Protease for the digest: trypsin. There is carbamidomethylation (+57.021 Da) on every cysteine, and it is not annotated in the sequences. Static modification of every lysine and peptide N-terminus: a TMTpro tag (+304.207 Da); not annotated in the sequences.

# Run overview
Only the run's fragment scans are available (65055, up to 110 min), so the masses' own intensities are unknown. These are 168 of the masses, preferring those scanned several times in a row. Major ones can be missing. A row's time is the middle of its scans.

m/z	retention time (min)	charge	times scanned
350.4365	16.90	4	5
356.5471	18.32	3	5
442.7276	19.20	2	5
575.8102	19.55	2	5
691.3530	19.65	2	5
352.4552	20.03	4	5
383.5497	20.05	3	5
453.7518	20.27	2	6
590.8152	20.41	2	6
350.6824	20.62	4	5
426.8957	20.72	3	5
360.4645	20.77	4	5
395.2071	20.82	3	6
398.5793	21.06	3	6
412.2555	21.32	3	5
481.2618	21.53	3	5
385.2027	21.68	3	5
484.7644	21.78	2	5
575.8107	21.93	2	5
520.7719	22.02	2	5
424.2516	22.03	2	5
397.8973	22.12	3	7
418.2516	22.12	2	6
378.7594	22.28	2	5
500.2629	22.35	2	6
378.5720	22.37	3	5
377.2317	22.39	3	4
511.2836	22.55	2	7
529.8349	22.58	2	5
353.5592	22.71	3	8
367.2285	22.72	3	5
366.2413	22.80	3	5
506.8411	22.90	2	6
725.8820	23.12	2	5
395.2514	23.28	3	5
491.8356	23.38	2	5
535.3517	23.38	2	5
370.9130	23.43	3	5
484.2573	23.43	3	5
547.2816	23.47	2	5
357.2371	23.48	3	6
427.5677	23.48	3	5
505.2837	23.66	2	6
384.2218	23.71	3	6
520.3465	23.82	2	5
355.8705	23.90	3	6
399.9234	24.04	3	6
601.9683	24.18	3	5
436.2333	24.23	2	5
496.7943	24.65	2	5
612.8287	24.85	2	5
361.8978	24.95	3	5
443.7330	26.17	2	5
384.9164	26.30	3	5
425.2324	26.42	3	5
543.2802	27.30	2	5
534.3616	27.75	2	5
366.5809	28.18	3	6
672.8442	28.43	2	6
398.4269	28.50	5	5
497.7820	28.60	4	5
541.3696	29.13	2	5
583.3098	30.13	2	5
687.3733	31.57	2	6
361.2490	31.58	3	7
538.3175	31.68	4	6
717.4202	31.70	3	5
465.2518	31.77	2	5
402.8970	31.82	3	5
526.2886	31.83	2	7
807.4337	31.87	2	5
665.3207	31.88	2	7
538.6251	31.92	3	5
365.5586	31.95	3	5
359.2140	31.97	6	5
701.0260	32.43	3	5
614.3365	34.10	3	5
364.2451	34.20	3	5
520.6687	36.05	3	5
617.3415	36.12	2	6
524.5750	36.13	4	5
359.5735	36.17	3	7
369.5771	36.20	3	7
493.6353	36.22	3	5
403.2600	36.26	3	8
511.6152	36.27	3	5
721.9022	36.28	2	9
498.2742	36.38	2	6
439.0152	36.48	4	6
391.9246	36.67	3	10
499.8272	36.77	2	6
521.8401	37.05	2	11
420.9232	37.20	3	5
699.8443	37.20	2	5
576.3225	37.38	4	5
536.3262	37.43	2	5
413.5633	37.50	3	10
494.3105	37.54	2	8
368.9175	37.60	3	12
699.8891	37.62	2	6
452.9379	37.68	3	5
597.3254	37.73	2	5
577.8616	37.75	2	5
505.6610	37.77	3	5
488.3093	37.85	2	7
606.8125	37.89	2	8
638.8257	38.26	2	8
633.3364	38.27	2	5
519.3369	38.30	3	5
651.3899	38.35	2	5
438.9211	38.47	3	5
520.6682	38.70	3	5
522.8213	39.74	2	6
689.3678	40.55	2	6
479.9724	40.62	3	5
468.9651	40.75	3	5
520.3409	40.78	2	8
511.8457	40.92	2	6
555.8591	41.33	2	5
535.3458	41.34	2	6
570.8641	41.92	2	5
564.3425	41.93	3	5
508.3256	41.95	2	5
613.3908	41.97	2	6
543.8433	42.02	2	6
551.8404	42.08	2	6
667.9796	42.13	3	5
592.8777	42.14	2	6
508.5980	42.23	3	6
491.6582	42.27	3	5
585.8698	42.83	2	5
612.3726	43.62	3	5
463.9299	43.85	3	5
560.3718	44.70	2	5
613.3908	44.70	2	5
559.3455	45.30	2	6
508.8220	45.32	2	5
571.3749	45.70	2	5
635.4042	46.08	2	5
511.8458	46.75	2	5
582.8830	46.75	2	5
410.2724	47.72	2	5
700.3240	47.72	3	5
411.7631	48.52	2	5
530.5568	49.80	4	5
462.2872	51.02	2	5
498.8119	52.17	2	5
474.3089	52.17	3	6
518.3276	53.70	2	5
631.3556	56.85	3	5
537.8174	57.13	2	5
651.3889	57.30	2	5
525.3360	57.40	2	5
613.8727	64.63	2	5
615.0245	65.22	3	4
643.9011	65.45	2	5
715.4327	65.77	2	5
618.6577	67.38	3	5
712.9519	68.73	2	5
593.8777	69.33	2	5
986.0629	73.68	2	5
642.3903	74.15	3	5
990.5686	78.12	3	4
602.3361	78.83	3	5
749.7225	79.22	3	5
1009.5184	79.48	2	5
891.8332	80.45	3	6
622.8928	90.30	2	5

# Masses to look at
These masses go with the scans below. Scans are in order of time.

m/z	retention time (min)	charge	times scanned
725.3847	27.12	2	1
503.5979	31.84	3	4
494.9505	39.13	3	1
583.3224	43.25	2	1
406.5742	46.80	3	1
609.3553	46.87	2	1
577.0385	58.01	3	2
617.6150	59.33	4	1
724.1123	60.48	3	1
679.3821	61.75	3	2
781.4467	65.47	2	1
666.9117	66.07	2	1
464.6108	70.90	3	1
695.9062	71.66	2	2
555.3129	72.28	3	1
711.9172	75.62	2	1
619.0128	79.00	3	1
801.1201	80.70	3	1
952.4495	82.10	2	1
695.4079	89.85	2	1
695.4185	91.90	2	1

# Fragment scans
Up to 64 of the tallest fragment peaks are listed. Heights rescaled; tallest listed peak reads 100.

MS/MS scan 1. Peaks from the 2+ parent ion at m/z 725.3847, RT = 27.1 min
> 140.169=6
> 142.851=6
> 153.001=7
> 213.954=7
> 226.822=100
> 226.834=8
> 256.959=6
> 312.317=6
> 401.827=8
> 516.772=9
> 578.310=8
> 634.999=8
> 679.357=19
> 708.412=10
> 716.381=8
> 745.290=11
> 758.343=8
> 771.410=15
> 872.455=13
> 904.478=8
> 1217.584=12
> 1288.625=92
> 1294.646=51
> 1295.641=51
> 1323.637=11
Proposed peptide: SGETPQQAATR
Assignment confidence: probable
Assigned peaks: b3 (578.31), b4 (679.36), precursor-H2O++ (716.38), y7 (771.41), y8 (872.46)

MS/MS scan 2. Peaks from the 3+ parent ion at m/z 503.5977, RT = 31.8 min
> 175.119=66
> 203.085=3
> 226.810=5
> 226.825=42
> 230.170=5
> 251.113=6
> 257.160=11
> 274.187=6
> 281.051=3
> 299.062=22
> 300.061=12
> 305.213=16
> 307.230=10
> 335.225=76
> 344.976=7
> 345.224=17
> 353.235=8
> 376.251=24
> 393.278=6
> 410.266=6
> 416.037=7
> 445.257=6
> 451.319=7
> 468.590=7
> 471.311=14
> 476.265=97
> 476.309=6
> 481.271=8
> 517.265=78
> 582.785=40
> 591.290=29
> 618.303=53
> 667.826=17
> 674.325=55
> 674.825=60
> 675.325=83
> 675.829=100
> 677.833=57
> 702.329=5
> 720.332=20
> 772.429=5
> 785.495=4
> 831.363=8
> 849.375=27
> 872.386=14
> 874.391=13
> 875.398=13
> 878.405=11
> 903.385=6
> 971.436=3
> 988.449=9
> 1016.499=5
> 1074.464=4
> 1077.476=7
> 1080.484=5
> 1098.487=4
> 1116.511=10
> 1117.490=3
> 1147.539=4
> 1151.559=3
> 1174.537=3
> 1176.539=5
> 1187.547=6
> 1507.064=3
Proposed peptide: AQREEDMAVR
Assignment confidence: secure
Assigned peaks: y1 (175.12), internal-MA (203.09), y2-NH3 (257.16), y2 (274.19), intact tag (305.21), y3 (345.22), b1 (376.25), y4 (476.27), b6++ (517.27), b7++ (582.79), y5 (591.29), b8++ (618.30), y6-H2O (702.33), y6 (720.33), b4-NH3 (772.43), y7-H2O (831.36), y7 (849.38), y8-NH3 (988.45), b6-NH3 (1016.50), y9-NH3 (1116.51), b7-NH3 (1147.54)

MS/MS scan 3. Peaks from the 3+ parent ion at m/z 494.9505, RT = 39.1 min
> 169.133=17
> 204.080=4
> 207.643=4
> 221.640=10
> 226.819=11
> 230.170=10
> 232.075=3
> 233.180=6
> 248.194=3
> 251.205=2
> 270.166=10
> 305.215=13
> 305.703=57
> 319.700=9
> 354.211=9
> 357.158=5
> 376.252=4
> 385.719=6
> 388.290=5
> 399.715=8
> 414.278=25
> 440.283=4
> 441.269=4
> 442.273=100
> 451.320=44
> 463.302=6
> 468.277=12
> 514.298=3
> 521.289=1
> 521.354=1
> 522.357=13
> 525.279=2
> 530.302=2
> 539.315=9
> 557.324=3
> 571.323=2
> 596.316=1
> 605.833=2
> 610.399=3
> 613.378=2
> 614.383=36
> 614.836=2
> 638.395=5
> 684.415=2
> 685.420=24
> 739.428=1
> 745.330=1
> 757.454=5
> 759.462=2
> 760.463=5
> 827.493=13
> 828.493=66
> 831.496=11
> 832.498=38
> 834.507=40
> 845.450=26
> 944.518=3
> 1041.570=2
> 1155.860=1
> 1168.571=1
Proposed peptide: HPVCAYK
Assignment confidence: secure
Assigned peaks: internal-CA-CO (204.08), b1++ (221.64), internal-CA (232.08), b2++ (270.17), intact tag (305.22), b3++ (319.70), internal-PVC (357.16), b4++ (399.72), a1 (414.28), b1 (442.27), y1 (451.32), y6++ (521.29), a3 (610.40), y2 (614.38), b3 (638.40), y3 (685.42), y4 (845.45), y5 (944.52), y6 (1041.57)

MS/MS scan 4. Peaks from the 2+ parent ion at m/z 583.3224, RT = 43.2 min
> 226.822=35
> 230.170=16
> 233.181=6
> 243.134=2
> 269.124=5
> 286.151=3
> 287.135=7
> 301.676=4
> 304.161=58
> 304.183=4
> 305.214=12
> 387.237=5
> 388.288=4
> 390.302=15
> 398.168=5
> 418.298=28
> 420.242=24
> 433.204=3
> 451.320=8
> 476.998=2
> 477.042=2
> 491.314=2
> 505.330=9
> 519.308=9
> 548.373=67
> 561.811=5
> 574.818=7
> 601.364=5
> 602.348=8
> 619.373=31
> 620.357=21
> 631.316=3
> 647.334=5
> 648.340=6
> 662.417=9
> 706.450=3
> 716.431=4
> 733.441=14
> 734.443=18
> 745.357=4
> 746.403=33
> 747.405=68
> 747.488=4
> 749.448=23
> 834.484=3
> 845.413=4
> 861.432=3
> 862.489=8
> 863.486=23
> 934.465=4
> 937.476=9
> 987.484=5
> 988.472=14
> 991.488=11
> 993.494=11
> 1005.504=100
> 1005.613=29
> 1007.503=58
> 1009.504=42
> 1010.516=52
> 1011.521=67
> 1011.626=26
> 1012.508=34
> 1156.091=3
Proposed peptide: DVTLEER
Assignment confidence: secure
Assigned peaks: y2-H2O (286.15), y2-NH3 (287.14), y2 (304.16), intact tag (305.21), b1 (420.24), y3 (433.20), a2 (491.31), b2 (519.31), b3-H2O (602.35), b3 (620.36), y5 (647.33), b4 (733.44), y6 (746.40), a5 (834.48), b5 (862.49)

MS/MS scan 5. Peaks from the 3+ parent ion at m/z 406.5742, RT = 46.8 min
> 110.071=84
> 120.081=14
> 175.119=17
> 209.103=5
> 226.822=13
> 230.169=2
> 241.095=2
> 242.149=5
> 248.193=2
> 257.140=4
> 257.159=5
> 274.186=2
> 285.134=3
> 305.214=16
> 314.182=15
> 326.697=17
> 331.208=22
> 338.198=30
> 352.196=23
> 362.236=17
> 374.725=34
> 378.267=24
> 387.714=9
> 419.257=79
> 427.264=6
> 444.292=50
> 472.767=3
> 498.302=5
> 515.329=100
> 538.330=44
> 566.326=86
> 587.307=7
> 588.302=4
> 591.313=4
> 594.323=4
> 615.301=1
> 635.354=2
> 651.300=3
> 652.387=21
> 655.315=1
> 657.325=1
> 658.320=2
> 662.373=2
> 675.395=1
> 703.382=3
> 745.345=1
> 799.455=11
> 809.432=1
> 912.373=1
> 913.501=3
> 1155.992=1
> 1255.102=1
Proposed peptide: NFHAIGVR
Assignment confidence: secure
Assigned peaks: imm(H) (110.07), imm(F) (120.08), y1 (175.12), internal-HA (209.10), internal-AIG (242.15), internal-FH-CO (257.14), y2-NH3 (257.16), y2 (274.19), internal-FH (285.13), intact tag (305.21), y3-NH3 (314.18), y6++ (326.70), y3 (331.21), b3++ (352.20), b4++ (387.71), b1 (419.26), y4-NH3 (427.26), y4 (444.29), b6++ (472.77), y5-NH3 (498.30), y5 (515.33), a2 (538.33), b2 (566.33), y6 (652.39), a3 (675.40), b3 (703.38), y7 (799.46)

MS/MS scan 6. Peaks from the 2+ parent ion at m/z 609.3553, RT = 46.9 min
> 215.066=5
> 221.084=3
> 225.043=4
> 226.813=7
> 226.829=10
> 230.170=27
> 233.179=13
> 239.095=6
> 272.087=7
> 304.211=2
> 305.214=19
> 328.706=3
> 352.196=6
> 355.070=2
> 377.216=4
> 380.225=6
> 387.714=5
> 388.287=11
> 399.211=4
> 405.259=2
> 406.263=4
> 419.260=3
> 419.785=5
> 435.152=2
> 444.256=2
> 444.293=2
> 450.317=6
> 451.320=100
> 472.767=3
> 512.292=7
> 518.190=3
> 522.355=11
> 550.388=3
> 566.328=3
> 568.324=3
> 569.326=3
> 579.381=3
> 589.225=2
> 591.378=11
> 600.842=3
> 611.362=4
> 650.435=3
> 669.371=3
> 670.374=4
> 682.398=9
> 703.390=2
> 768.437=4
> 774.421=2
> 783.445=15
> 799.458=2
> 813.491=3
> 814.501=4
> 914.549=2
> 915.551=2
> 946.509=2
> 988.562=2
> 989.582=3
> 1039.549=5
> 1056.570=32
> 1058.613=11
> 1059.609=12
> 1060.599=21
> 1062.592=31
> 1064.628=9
Same neutral mass as scan 5, at another charge and at about the same time. The peaks in common include that scan's b1, b2, b3, b4++, b6++, y4 and y7.
Proposed peptide: NFHAIGVR
Assignment confidence: probable
Assigned peaks: intact tag (305.21), b4++ (387.71), b1 (419.26), b5++ (444.26), y4 (444.29), b6++ (472.77), b2 (566.33), precursor-NH3++ (600.84), b3 (703.39), b4 (774.42), y7 (799.46)

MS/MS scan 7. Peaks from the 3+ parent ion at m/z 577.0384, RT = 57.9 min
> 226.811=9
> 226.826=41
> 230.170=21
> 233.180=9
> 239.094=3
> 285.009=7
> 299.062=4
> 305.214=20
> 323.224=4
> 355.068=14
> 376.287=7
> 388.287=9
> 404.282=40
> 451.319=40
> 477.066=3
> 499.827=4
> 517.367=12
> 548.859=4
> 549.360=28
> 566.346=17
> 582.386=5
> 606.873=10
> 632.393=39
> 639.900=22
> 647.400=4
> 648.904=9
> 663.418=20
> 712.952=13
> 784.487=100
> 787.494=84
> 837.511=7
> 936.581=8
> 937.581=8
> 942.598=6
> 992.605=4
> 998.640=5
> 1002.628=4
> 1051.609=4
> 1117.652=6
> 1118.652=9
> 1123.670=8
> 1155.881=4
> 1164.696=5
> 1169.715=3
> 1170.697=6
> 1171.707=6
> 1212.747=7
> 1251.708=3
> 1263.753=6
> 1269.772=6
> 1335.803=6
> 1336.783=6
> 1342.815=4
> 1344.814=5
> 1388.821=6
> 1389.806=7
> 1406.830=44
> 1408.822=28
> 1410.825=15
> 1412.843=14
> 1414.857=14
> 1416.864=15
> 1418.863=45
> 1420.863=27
Proposed peptide: VIDVKDK
Assignment confidence: secure
Assigned peaks: intact tag (305.21), a1 (376.29), b1 (404.28), y1 (451.32), y3++ (499.83), b2 (517.37), y4++ (549.36), y2 (566.35), b5++ (582.39), y5++ (606.87), b3 (632.39), b6++ (639.90), internal-DVK (647.40), y6++ (663.42), y3 (998.64), y5 (1212.75)

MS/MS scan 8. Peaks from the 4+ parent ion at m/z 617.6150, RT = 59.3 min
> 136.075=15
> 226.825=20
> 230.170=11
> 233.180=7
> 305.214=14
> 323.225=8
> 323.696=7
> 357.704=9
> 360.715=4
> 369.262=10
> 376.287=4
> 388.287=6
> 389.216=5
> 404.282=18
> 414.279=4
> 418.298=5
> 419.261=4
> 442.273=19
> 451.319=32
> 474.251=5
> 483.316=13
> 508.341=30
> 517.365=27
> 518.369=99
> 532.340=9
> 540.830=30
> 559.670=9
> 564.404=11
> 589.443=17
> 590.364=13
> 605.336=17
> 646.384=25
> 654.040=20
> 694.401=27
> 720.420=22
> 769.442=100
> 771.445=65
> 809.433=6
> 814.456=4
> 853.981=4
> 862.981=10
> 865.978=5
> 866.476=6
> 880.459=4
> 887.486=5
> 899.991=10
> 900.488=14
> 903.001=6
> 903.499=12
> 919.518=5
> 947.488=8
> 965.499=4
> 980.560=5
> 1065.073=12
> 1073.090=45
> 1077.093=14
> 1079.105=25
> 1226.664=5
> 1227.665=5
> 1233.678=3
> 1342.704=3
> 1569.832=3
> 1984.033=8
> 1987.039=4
Proposed peptide: KLDDVLNNRAPDGK
Assignment confidence: secure
Assigned peaks: intact tag (305.21), y4++ (360.72), b1++ (369.26), y1 (451.32), b3++ (483.32), y2 (508.34), b4++ (540.83), b9+++ (559.67), b5++ (590.36), b12+++ (654.04), y10++ (694.40), y4 (720.42), y12++ (809.43), y13++ (865.98), y13++ M+1 (866.48), b12++ (980.56)

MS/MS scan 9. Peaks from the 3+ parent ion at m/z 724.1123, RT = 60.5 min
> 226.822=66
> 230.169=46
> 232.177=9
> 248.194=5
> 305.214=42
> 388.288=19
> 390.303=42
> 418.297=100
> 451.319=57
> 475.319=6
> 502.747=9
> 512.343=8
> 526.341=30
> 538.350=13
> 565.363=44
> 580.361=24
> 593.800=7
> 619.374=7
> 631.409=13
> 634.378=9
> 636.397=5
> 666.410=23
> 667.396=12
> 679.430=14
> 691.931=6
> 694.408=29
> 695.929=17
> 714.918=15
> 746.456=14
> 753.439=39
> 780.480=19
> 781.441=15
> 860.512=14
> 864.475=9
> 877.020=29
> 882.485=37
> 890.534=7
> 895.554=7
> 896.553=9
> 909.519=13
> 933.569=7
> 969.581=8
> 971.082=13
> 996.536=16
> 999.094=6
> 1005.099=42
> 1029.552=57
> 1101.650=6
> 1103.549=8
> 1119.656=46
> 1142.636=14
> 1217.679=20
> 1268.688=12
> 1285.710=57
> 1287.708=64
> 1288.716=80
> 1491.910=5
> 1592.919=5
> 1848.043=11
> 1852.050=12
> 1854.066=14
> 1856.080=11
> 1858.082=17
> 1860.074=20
Proposed peptide: IGGSKPLETVEK
Assignment confidence: secure
Assigned peaks: intact tag (305.21), a1 (390.30), b1 (418.30), y1 (451.32), b2 (475.32), b5++ (526.34), y2 (580.36), b4 (619.37), b7++ (631.41), y3 (679.43), b8++ (695.93), b9++ (746.46), y4 (780.48), b11++ (860.51), y11++ (877.02), y5 (909.52), y7-H2O (1101.65), y7 (1119.66), b9 (1491.91)
Likely co-fragmented peptide: IFESTNK/2 at m/z 723.93, with b2 (565.36), y3 (666.41), b3 (694.41), y4 (753.44), b4 (781.44), b5 (882.49), b6 (996.54), y6 (1029.55)

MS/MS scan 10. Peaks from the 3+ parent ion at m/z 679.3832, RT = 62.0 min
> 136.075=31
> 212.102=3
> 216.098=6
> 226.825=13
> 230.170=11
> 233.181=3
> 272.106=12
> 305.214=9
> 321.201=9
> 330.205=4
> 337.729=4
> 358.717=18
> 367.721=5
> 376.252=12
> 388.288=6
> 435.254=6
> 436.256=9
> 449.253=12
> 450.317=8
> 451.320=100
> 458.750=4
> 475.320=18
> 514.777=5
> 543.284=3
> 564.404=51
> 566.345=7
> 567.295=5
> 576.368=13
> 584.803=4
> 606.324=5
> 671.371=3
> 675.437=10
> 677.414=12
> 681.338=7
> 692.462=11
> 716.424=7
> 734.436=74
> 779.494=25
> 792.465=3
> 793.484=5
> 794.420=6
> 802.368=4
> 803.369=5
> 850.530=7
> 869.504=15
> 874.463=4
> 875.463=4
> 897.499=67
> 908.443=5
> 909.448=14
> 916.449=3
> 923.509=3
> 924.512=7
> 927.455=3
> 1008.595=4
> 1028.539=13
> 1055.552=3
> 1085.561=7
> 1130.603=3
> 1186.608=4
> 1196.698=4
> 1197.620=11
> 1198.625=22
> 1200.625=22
Proposed peptide: AVTTGYMGTASQIK
Assignment confidence: secure
Assigned peaks: imm(Y) (136.08), internal-SQ (216.10), intact tag (305.21), b1 (376.25), y1 (451.32), b2 (475.32), y2 (564.40), b3 (576.37), y3-NH3 (675.44), b4 (677.41), y3 (692.46), b5-H2O (716.42), b5 (734.44), y4 (779.49), y5 (850.53), a6 (869.50), b6 (897.50), y7 (1008.60), b7 (1028.54), b8 (1085.56), b9 (1186.61)

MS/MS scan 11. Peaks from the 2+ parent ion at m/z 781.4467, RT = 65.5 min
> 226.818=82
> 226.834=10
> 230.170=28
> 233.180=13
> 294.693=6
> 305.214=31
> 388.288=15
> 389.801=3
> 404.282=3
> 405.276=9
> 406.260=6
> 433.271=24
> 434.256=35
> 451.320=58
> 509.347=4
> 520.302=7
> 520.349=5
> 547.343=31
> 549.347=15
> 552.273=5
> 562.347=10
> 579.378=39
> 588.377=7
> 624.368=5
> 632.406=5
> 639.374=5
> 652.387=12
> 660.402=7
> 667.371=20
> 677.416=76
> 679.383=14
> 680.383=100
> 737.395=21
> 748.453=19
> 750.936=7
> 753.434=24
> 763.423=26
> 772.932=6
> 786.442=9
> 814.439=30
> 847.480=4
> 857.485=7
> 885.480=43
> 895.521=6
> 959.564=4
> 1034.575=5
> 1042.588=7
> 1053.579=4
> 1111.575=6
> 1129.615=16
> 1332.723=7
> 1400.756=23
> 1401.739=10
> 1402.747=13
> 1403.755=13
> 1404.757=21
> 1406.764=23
Proposed peptide: QSFFAPEK
Assignment confidence: secure
Assigned peaks: intact tag (305.21), a1 (405.28), b1 (433.27), y1 (451.32), b2 (520.30), y2-H2O (562.35), a3 (639.37), b3 (667.37), y3 (677.42), y4 (748.45), precursor-NH3++ (772.93), a4 (786.44), b4 (814.44), a5 (857.49), b5 (885.48), y5 (895.52), y6 (1042.59), b7 (1111.58), y7 (1129.62)

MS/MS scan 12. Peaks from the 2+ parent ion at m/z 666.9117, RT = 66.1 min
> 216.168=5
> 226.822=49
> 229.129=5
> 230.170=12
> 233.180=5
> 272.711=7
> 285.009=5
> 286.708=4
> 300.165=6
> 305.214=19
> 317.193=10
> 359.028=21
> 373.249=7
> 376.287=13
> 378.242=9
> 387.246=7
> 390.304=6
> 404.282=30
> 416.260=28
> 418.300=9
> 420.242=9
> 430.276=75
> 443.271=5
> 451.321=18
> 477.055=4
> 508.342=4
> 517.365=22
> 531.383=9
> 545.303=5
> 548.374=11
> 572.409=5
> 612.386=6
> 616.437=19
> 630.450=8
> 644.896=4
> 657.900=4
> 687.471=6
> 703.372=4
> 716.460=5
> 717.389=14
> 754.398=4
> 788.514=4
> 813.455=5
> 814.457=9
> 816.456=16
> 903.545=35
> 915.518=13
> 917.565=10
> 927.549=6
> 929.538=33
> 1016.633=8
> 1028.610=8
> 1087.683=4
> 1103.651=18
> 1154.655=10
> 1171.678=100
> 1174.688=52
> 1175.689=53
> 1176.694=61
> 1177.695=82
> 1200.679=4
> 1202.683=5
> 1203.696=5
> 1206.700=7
Proposed peptide: VLVATDIAAR
Assignment confidence: secure
Assigned peaks: y2-NH3 (229.13), y3-NH3 (300.17), intact tag (305.21), y3 (317.19), a1 (376.29), b1 (404.28), y4 (430.28), b2 (517.37), y5 (545.30), b3 (616.44), precursor-H2O++ (657.90), b4 (687.47), y7 (717.39), b5 (788.51), y8 (816.46), b6 (903.55), y9 (929.54), b7 (1016.63)

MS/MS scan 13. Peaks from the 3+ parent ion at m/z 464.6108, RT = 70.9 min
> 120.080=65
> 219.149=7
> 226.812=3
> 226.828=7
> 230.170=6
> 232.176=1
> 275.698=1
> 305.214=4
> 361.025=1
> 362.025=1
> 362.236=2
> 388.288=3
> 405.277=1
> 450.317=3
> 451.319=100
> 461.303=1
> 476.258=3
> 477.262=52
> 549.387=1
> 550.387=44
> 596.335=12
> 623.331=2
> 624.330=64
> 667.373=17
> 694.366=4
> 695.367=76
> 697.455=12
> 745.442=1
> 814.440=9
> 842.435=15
Proposed peptide: GDFAFVK
Assignment confidence: secure
Assigned peaks: imm(F) (120.08), y2++ (275.70), intact tag (305.21), b1 (362.24), y1 (451.32), b2 (477.26), y2 (550.39), a3 (596.34), b3 (624.33), a4 (667.37), b4 (695.37), y3 (697.46), a5 (814.44), b5 (842.44)

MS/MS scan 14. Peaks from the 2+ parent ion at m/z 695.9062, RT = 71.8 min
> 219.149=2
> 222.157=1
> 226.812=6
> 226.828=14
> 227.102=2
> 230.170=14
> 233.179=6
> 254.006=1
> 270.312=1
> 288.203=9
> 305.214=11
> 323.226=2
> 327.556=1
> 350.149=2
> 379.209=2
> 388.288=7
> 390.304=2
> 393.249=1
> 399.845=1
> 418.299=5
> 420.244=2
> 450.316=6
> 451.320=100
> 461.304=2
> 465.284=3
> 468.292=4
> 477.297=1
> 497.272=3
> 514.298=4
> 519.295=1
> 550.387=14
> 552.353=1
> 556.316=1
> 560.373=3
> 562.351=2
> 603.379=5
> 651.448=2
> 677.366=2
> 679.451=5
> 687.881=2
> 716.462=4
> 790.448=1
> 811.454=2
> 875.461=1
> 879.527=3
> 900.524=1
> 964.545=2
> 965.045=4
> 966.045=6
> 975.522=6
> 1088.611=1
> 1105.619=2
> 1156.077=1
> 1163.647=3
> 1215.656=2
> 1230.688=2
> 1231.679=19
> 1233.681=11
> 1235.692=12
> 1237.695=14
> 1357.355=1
Proposed peptide: none found

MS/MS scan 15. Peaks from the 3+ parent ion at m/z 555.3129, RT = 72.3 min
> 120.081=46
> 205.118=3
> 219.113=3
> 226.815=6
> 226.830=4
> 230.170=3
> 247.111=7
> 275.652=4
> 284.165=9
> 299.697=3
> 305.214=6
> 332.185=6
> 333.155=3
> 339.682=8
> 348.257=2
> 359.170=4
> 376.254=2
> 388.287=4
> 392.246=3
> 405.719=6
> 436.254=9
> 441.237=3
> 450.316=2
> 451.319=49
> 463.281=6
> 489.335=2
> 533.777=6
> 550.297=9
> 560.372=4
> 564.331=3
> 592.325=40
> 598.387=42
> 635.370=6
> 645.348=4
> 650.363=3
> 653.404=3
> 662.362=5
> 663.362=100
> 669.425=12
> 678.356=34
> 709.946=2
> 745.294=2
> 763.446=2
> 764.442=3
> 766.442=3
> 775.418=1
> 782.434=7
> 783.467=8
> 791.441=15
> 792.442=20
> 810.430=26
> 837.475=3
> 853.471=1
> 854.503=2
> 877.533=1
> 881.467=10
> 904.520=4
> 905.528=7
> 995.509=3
Proposed peptide: SAEAFANAFK
Assignment confidence: secure
Assigned peaks: imm(F) (120.08), internal-AF (219.11), y2++ (299.70), intact tag (305.21), internal-FAN (333.16), b1 (392.25), y1 (451.32), b2 (463.28), a3 (564.33), b3 (592.33), y2 (598.39), a4 (635.37), b4-H2O (645.35), b4 (663.36), y3 (669.43), y4-NH3 (766.44), a5 (782.43), y4 (783.47), b5 (810.43), y5-NH3 (837.48), a6 (853.47), y5 (854.50), b6 (881.47), b7 (995.51)

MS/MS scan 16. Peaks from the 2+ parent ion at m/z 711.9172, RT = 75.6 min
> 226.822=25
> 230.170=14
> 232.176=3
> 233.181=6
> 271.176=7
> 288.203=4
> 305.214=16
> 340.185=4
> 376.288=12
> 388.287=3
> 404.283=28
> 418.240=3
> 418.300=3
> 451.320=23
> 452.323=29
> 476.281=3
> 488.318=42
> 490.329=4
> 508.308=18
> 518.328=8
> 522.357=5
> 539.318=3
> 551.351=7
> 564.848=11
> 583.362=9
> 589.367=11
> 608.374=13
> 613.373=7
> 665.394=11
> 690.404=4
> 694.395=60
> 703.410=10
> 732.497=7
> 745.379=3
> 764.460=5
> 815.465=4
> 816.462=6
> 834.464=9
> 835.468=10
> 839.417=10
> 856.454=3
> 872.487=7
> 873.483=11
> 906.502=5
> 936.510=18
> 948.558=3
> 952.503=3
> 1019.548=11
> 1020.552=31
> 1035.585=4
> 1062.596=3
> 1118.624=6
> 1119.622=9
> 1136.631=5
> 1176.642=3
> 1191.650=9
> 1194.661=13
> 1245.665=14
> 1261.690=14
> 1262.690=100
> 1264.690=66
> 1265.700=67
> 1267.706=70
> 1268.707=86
Proposed peptide: VFGPELSTLR
Assignment confidence: probable
Assigned peaks: y2-NH3 (271.18), y2 (288.20), intact tag (305.21), a1 (376.29), b1 (404.28), y4 (476.28), b2 (551.35), y5 (589.37), b3 (608.37), precursor-NH3++ (703.41), y7 (815.47), b5-H2O (816.46), b5 (834.46), y8 (872.49), y9 (1019.55)

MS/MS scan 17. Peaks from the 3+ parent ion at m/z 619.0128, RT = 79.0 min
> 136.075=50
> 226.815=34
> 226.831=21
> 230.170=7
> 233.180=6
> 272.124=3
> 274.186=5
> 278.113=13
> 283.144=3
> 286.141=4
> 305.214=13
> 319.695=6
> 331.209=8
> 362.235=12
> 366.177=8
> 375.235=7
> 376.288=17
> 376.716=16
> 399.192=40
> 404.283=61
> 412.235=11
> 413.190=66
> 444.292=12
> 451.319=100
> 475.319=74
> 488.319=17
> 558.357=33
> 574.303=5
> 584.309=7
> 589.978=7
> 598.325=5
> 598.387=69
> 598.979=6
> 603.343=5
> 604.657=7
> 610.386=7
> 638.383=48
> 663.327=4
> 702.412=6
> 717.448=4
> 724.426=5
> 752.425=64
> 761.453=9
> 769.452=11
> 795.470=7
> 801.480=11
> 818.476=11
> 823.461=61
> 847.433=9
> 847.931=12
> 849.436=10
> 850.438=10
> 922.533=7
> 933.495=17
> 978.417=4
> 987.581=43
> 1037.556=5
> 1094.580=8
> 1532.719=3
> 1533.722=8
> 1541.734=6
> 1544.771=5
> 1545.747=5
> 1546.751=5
Proposed peptide: GIYNAVDGYFK
Assignment confidence: secure
Assigned peaks: imm(Y) (136.08), internal-VDG (272.12), internal-YN (278.11), internal-AVD (286.14), intact tag (305.21), b1 (362.24), y1 (451.32), b2 (475.32), y2 (598.39), a3 (610.39), b3 (638.38), a4 (724.43), b4 (752.43), y3 (761.45), a5 (795.47), y4 (818.48), b5 (823.46), b6 (922.53), y5 (933.50), b7 (1037.56), b8 (1094.58)

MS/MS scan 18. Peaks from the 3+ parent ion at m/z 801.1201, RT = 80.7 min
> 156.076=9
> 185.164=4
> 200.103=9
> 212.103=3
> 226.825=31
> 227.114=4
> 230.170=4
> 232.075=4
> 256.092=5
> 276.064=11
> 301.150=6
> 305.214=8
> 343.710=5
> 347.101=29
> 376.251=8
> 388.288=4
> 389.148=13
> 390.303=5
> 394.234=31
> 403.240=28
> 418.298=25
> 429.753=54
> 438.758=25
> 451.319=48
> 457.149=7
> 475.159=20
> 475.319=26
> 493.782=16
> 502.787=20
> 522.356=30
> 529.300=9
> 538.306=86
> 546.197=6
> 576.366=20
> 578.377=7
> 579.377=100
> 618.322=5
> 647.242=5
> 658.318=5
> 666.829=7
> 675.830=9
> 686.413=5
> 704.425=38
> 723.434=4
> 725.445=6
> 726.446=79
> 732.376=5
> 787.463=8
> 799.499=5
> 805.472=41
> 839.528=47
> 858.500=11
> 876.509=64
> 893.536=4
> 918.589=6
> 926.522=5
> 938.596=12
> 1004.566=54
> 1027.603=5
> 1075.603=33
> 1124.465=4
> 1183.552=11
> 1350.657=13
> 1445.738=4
Proposed peptide: AVTQTAQACDLVIFGAK
Assignment confidence: secure
Assigned peaks: internal-AQ (200.10), internal-AC (232.08), internal-CD (276.06), internal-QTA (301.15), intact tag (305.21), internal-ACD (347.10), b1 (376.25), internal-CDL (389.15), y1 (451.32), internal-QACD (475.16), b2 (475.32), y2 (522.36), b3 (576.37), y3 (579.38), b4-H2O (686.41), b4 (704.43), y4 (726.45), b5-H2O (787.46), b5 (805.47), y5 (839.53), b6-H2O (858.50), b6 (876.51), y6 (938.60), b7 (1004.57), b8 (1075.60), b10 (1350.66), b11-H2O (1445.74)

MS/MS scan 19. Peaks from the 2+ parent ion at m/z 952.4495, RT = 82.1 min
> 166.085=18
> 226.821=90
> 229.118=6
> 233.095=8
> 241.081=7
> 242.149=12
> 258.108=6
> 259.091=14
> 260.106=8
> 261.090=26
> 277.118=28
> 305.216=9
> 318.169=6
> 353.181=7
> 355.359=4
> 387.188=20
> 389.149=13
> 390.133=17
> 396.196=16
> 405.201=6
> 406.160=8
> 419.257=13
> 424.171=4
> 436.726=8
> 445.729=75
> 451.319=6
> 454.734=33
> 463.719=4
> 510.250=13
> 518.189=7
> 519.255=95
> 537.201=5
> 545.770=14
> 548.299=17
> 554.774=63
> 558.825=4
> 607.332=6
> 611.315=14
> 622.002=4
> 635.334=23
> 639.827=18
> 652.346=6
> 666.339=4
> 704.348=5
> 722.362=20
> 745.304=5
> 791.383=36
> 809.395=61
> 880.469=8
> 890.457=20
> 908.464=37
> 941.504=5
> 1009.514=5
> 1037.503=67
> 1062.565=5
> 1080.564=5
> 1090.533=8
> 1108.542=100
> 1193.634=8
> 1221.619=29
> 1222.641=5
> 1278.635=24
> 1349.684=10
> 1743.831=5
Proposed peptide: NESSSVEALGAMEEF
Assignment confidence: secure
Assigned peaks: y1 (166.09), internal-VE (229.12), internal-ME-CO (233.10), internal-EE-H2O (241.08), internal-ALG (242.15), internal-EE (259.09), internal-GAM (260.11), internal-ME (261.09), y2-H2O (277.12), intact tag (305.22), internal-SVEA (387.19), internal-GAME (389.15), internal-MEE (390.13), y3-H2O (406.16), b1 (419.26), y3 (424.17), y4-H2O (537.20), b2 (548.30), a3 (607.33), b3 (635.33), b4-H2O (704.35), b4 (722.36), b5-H2O (791.38), b5 (809.40), a6 (880.47), b6-H2O (890.46), b6 (908.46), a7 (1009.51), b7 (1037.50), b8-H2O (1090.53), b8 (1108.54), a9 (1193.63), b9 (1221.62), b10 (1278.64), b11 (1349.68)

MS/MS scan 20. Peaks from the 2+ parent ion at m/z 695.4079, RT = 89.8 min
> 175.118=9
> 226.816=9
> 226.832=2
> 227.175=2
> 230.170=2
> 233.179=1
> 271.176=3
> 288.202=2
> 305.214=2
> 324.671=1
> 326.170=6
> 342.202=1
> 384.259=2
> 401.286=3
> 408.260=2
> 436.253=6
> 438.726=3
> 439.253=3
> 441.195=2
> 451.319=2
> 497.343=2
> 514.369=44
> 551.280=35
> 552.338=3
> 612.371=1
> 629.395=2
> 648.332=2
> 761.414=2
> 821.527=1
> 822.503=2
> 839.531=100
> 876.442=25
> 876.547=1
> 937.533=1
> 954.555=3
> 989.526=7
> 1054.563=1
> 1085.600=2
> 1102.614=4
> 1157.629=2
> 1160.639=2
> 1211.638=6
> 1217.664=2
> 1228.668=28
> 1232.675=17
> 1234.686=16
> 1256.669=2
Proposed peptide: MDPLDILIR
Assignment confidence: secure
Assigned peaks: y1 (175.12), internal-IL (227.18), y2-NH3 (271.18), y2 (288.20), intact tag (305.21), internal-DPL (326.17), internal-LDI (342.20), y3-NH3 (384.26), y3 (401.29), a1 (408.26), b1 (436.25), internal-PLDI (439.25), internal-DPLD (441.20), y4-NH3 (497.34), y4 (514.37), b2 (551.28), internal-PLDIL (552.34), y5-NH3 (612.37), y5 (629.40), b3 (648.33), b4 (761.41), y7-H2O (821.53), y7-NH3 (822.50), y7 (839.53), b5 (876.44), y8-NH3 (937.53), y8 (954.56), b6 (989.53), b7 (1102.61)

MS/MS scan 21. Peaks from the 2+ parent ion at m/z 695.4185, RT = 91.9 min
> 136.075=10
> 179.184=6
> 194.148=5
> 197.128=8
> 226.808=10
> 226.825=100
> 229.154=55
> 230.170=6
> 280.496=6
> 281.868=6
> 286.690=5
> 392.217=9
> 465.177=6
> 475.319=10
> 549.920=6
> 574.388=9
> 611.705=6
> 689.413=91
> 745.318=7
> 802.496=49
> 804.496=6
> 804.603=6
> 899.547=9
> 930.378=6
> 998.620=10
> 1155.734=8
Proposed peptide: GIVDIPVYPL
Assignment confidence: secure
Assigned peaks: imm(Y) (136.08), internal-PV (197.13), y2 (229.15), y3 (392.22), b2 (475.32), b3 (574.39), b4 (689.41), b5 (802.50), b6 (899.55), b7 (998.62)

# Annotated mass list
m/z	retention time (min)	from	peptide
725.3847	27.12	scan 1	SGETPQQAATR
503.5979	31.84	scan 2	AQREEDMAVR
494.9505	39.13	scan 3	HPVCAYK
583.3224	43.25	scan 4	DVTLEER
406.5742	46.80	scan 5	NFHAIGVR
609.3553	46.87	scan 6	NFHAIGVR
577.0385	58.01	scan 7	VIDVKDK
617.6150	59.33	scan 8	KLDDVLNNRAPDGK
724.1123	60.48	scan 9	IGGSKPLETVEK
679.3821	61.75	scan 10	AVTTGYMGTASQIK
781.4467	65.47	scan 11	QSFFAPEK
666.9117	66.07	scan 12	VLVATDIAAR
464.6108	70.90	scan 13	GDFAFVK
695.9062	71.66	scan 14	not assigned
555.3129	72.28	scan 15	SAEAFANAFK
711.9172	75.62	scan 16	VFGPELSTLR
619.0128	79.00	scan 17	GIYNAVDGYFK
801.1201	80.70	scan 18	AVTQTAQACDLVIFGAK
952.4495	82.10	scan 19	NESSSVEALGAMEEF
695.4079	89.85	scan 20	MDPLDILIR
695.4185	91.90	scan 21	GIVDIPVYPL